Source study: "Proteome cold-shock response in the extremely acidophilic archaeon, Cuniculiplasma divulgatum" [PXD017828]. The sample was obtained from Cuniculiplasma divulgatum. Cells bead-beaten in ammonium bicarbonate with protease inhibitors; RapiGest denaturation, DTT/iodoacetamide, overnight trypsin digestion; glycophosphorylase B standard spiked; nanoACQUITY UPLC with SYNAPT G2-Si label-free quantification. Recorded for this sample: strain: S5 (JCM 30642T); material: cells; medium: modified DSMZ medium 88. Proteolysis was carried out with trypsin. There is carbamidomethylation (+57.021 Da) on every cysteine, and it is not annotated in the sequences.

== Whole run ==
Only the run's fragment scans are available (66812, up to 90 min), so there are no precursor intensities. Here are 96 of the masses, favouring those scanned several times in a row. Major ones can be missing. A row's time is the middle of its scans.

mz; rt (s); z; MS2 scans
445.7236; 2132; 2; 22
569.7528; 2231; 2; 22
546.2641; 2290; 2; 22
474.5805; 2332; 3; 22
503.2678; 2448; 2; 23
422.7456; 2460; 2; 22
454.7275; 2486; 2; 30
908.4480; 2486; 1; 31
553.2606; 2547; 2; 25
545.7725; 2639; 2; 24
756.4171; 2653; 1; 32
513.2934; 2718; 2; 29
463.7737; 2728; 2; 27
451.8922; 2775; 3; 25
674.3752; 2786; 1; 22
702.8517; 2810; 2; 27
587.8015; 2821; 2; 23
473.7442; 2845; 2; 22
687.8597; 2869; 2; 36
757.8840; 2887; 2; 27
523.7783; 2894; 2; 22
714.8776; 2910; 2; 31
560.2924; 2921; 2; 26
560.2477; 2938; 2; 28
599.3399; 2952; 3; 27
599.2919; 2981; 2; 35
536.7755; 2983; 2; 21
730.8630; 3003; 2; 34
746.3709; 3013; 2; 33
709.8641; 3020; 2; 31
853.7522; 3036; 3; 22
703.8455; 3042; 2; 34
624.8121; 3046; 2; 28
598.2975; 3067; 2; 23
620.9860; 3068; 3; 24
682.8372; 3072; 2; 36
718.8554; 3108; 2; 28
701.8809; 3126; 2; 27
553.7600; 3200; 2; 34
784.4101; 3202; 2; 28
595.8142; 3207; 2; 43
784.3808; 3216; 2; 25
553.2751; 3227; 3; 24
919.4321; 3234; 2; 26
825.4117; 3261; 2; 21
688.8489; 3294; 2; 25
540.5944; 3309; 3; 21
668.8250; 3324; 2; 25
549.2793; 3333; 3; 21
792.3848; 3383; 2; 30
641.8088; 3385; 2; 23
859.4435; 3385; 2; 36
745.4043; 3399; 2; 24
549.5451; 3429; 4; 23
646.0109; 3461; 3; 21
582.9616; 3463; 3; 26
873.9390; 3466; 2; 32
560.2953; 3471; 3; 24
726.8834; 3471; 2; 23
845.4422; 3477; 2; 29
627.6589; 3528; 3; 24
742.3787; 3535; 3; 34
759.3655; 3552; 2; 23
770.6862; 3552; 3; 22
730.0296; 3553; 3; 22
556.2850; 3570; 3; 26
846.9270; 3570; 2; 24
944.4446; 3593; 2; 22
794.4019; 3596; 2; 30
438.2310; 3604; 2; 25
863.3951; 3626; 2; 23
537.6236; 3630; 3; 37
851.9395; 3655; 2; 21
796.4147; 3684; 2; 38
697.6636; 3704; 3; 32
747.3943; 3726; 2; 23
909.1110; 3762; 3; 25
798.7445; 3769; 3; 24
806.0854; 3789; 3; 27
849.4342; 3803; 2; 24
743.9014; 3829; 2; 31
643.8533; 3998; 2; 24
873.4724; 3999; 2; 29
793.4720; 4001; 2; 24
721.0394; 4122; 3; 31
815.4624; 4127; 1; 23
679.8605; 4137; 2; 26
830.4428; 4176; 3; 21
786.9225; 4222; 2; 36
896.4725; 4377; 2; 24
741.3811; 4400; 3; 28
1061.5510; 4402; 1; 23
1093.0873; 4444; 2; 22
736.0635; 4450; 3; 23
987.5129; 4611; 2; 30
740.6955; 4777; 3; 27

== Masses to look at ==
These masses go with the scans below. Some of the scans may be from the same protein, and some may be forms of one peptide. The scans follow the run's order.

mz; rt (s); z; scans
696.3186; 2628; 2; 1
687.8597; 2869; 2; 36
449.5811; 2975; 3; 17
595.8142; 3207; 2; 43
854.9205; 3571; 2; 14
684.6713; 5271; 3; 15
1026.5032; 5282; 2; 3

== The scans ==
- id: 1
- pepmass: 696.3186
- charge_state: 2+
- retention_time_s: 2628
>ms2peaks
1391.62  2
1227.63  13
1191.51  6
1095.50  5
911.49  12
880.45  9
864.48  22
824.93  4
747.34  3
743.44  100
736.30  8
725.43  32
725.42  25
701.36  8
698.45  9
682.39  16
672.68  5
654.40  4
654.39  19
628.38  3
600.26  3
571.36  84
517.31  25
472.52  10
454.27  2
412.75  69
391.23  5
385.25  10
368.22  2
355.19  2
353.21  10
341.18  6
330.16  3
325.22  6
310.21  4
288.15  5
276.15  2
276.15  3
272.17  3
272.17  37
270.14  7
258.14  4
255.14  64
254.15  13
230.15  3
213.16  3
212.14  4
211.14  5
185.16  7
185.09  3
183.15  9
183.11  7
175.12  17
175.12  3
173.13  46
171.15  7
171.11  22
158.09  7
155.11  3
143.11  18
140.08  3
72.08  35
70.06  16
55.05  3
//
Top candidate: unidentified

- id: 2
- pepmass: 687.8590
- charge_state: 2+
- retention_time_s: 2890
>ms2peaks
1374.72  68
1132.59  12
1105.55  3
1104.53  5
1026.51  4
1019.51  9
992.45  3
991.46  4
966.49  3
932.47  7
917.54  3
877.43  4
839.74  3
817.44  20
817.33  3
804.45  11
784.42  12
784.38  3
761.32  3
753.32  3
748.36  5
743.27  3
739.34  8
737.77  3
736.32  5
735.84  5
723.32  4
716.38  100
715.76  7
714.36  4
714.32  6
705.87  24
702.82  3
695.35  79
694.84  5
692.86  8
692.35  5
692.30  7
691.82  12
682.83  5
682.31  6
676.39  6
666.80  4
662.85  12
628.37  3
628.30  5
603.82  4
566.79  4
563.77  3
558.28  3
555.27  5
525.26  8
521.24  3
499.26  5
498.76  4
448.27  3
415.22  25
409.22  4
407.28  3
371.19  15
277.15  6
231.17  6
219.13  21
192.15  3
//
Top candidate: EILSDPETTTIR
Assignment confidence: good
Protein: Putative arsenical pump-driving ATPase (CPM_0625, A0A1N5TPP1)
Peak identities:
1374.72: precursor
817.44: y7
1132.59: y10
1019.51: y9
932.47: y8
566.79: y10^2+
558.28: b5

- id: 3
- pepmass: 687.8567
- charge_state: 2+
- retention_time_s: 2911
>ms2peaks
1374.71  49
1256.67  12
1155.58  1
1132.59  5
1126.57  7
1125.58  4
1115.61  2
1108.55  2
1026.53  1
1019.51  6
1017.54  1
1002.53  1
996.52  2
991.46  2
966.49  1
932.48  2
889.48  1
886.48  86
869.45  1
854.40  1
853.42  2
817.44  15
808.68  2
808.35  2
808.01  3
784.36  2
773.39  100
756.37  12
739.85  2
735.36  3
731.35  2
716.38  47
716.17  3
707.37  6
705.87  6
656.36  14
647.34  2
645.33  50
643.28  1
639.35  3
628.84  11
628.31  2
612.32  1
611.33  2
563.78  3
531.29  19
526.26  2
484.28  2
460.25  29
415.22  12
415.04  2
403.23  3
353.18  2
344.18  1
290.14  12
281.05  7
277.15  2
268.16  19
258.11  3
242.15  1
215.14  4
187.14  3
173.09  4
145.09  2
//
The same precursor as scan 2 and at about the same time. The peaks in common include scan 2's y7, y8, y9 and y10.
Top candidate: EILSDPETTTIR
Assignment confidence: good
Protein: Putative arsenical pump-driving ATPase (CPM_0625, A0A1N5TPP1)
Peak identities:
1374.71: precursor
817.44: y7
1019.51: y9
1132.59: y10
215.14: a2
932.48: y8

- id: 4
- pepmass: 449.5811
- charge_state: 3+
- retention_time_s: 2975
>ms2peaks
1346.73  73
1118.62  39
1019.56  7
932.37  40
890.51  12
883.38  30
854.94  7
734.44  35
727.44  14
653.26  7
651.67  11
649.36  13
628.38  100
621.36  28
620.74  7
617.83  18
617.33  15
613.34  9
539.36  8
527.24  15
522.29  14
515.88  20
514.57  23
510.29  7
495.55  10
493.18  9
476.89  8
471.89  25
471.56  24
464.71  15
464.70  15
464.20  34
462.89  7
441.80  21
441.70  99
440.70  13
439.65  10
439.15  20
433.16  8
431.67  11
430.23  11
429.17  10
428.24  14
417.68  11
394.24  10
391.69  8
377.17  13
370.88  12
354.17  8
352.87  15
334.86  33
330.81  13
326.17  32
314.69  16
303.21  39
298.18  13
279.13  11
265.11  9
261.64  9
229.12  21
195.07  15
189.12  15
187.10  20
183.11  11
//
Top candidate: LDVEYVPIDKR
Assignment confidence: firm
Protein: Citrate synthase (CSP5_0210, A0A1N5SFS3)
Peak identities:
628.38: y5
1346.73: precursor
303.21: y2
1118.62: y9
229.12: b2
617.83: y10^2+ iso1
314.69: y5^2+
617.33: y10^2+
727.44: y6
890.51: y7
1019.56: y8
510.29: y8^2+

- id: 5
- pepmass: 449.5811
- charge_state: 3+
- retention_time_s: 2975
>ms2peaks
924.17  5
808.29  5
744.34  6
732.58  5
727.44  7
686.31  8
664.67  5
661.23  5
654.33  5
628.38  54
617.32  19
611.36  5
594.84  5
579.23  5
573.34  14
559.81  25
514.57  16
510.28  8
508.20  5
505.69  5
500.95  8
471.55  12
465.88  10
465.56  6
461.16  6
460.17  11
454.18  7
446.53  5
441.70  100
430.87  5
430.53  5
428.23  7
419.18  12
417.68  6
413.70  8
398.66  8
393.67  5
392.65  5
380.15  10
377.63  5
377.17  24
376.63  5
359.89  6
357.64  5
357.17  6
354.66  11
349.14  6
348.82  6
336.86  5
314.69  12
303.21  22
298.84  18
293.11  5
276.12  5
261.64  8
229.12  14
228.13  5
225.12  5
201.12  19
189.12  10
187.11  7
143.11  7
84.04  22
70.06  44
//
Same precursor as scan 4 and at about the same time. Recurring here: that scan's b2, y2, y5, y5^2+, y6, y8^2+ and y10^2+.
Top candidate: LDVEYVPIDKR
Assignment confidence: firm
Protein: Citrate synthase (CSP5_0210, A0A1N5SFS3)
Peak identities:
628.38: y5
559.81: y9^2+
303.21: y2
201.12: a2
617.32: y10^2+
229.12: b2
314.69: y5^2+
510.28: y8^2+
727.44: y6
611.36: y5-17

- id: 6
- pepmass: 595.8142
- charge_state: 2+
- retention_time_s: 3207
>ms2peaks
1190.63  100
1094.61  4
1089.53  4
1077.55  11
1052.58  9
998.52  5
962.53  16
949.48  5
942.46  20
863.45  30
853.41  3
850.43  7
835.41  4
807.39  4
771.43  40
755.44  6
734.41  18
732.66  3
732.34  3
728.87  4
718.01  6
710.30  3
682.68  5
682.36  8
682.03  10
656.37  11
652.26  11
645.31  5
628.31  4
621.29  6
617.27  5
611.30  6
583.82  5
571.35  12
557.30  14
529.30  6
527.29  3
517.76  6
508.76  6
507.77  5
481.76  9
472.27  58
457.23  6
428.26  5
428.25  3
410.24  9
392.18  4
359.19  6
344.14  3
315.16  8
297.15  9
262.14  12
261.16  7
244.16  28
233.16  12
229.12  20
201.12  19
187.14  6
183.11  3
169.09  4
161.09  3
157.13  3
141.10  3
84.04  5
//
Compared with scan 4, the neutral mass is about 156.11 Da lighter. The peaks in common include scan 4's b2. Moved by the same mass: scan 4's y5 to 472.27 (y4 here), y6 to 571.35 (y5 here), y7 to 734.41 (y6 here), y8 to 863.45 (y7 here), y9 to 962.53 (y8 here).
Top candidate: LDVEYVPIDK
Assignment confidence: good
Protein: Citrate synthase (CSP5_0210, A0A1N5SFS3)
Peak identities:
1190.63: precursor
472.27: y4
863.45: y7
229.12: b2
201.12: a2
734.41: y6
962.53: y8
262.14: y2
571.35: y5
1077.55: y9
481.76: y8^2+
457.23: b4
359.19: y6-17^2+
344.14: int. DVE

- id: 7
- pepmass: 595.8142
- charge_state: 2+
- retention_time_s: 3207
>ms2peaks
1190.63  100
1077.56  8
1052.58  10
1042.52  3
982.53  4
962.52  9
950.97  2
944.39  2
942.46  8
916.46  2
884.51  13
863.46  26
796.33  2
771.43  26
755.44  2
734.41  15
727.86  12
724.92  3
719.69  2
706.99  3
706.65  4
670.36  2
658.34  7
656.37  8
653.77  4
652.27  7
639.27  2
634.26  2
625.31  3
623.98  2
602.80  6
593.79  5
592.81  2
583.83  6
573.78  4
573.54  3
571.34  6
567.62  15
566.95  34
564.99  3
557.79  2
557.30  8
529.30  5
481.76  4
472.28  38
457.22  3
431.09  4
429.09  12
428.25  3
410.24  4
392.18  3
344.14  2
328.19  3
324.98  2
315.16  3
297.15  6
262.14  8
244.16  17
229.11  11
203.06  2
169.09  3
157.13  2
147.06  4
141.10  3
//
Same precursor as scan 6 and at about the same time. The peaks in common include that scan's y2, y4, y5, y6, y7, y8, y8^2+ and y9.
Top candidate: LDVEYVPIDK
Assignment confidence: good
Protein: Citrate synthase (CSP5_0210, A0A1N5SFS3)
Peak identities:
1190.63: precursor
472.28: y4
863.46: y7
734.41: y6
229.11: b2
962.52: y8
1077.56: y9
262.14: y2
571.34: y5
481.76: y8^2+
328.19: b3
457.22: b4
392.18: int. VEY
344.14: int. DVE

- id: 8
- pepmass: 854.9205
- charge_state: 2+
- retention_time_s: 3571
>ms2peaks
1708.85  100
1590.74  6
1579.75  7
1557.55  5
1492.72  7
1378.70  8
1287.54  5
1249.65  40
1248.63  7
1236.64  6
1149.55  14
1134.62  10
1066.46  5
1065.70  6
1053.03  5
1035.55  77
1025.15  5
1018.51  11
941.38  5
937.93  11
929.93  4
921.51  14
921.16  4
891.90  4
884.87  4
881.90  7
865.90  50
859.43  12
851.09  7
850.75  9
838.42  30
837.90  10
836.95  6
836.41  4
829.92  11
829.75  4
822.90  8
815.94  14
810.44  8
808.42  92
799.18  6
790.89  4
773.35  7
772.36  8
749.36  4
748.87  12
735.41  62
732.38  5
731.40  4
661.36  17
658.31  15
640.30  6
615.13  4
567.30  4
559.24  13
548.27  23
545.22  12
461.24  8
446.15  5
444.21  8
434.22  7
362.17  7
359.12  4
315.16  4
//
Top candidate: FDVVVMDTAPTGESLK
Assignment confidence: good
Protein: Putative arsenical pump-driving ATPase (CPM_0625, A0A1N5TPP1)
Peak identities:
1708.85: precursor
1149.55: y11
1018.51: y10
461.24: b4
1248.63: y12
362.17: b3
731.40: y7

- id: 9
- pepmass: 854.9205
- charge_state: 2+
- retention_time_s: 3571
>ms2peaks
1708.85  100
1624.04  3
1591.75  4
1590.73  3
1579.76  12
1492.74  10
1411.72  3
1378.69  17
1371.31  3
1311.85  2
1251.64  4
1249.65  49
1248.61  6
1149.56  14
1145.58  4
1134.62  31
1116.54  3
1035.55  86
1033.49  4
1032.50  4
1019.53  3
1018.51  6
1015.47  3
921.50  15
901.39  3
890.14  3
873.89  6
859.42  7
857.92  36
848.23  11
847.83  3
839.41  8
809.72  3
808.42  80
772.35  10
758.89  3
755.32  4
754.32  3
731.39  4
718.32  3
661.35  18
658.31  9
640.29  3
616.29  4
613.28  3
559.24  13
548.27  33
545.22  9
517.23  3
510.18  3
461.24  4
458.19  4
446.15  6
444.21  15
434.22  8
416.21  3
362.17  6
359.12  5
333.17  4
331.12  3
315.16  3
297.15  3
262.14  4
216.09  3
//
The same precursor as scan 8 and at about the same time. Shared peaks include that scan's b3, b4, y7, y10, y11 and y12.
Top candidate: FDVVVMDTAPTGESLK
Assignment confidence: good
Protein: Putative arsenical pump-driving ATPase (CPM_0625, A0A1N5TPP1)
Peak identities:
1708.85: precursor
1149.56: y11
362.17: b3
1018.51: y10
1248.61: y12
731.39: y7
461.24: b4
616.29: y12-17^2+

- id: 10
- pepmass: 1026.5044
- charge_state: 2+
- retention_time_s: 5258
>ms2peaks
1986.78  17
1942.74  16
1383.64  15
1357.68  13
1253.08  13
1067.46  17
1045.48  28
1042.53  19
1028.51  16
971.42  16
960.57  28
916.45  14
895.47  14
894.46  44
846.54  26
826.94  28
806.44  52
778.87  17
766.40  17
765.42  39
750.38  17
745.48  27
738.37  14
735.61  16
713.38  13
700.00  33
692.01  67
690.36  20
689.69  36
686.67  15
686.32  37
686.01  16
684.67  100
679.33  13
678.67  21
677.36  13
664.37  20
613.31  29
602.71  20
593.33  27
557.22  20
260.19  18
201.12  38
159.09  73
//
Top candidate: ESQTEVLEEIETAFADLK
Assignment confidence: good
Protein: Putative arsenical pump-driving ATPase (CPM_0625, A0A1N5TPP1)
Peak identities:
894.46: y8
765.42: y7
1045.48: b9
593.33: y5
557.22: b5-18
664.37: y6
260.19: y2

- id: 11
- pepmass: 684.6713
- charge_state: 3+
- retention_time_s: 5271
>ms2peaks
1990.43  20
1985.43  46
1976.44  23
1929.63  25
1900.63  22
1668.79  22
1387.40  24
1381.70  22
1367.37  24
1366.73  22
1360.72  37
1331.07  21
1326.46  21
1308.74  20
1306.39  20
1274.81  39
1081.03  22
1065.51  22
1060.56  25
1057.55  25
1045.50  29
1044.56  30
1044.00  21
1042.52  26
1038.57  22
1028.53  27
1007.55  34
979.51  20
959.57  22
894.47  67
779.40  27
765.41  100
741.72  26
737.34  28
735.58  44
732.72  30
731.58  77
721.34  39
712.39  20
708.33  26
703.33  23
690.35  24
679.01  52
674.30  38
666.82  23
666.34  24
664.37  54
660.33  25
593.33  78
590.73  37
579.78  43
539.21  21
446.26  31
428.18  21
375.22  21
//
The same neutral mass as scan 10, at another charge and at about the same time. Recurring here: scan 10's y5, y6, y7 and y8.
Top candidate: ESQTEVLEEIETAFADLK
Assignment confidence: good
Protein: Putative arsenical pump-driving ATPase (CPM_0625, A0A1N5TPP1)
Peak identities:
765.41: y7
593.33: y5
894.47: y8
664.37: y6
679.01: precursor-17^3+
674.30: b6
1360.72: y12-18
1007.55: y9
446.26: y4
428.18: b4-18
375.22: y3

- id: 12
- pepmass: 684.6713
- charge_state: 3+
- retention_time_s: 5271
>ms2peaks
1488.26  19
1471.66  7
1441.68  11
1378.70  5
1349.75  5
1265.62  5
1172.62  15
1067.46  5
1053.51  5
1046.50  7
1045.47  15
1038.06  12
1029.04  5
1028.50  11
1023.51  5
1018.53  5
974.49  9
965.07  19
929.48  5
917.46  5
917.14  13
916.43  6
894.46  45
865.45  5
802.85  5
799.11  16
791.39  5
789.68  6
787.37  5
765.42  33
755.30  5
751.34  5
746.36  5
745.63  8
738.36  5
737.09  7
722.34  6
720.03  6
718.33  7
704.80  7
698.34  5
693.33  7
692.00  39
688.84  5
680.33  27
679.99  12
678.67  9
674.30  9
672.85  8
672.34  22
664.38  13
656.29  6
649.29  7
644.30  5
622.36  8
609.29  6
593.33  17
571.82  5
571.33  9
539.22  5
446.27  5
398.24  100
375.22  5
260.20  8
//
Same precursor as scan 11 and at about the same time. Shared peaks include scan 11's b6, y3, y4, y5, y6, y7 and y8.
Top candidate: ESQTEVLEEIETAFADLK
Assignment confidence: firm
Protein: Putative arsenical pump-driving ATPase (CPM_0625, A0A1N5TPP1)
Peak identities:
894.46: y8
765.42: y7
593.33: y5
1045.47: b9
664.38: y6
1441.68: b13-18
678.67: precursor-18^3+
674.30: b6
260.20: y2
656.29: b6-18
916.43: b8
375.22: y3
446.27: y4
1265.62: y11
787.37: b7
1378.70: y12

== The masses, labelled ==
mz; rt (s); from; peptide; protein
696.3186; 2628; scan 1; unlabelled; -
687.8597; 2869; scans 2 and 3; EILSDPETTTIR; Putative arsenical pump-driving ATPase (A0A1N5TPP1)
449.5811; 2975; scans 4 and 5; LDVEYVPIDKR; Citrate synthase (A0A1N5SFS3)
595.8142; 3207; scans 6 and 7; LDVEYVPIDK; Citrate synthase (A0A1N5SFS3)
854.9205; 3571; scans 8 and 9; FDVVVMDTAPTGESLK; Putative arsenical pump-driving ATPase (A0A1N5TPP1)
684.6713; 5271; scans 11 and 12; ESQTEVLEEIETAFADLK; Putative arsenical pump-driving ATPase (A0A1N5TPP1)
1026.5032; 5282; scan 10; ESQTEVLEEIETAFADLK; Putative arsenical pump-driving ATPase (A0A1N5TPP1)

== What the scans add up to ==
- Scans 2, 3, 8, 9, 10, 11 and 12: 3 peptides of Putative arsenical pump-driving ATPase (CPM_0625, A0A1N5TPP1). These scans cover residues 126-141, 200-211 and 260-277 of its 387 residues.
- Scans 4, 5, 6 and 7: 2 peptides of Citrate synthase (CSP5_0210, A0A1N5SFS3). These scans cover residues 374-384 of its 385 residues.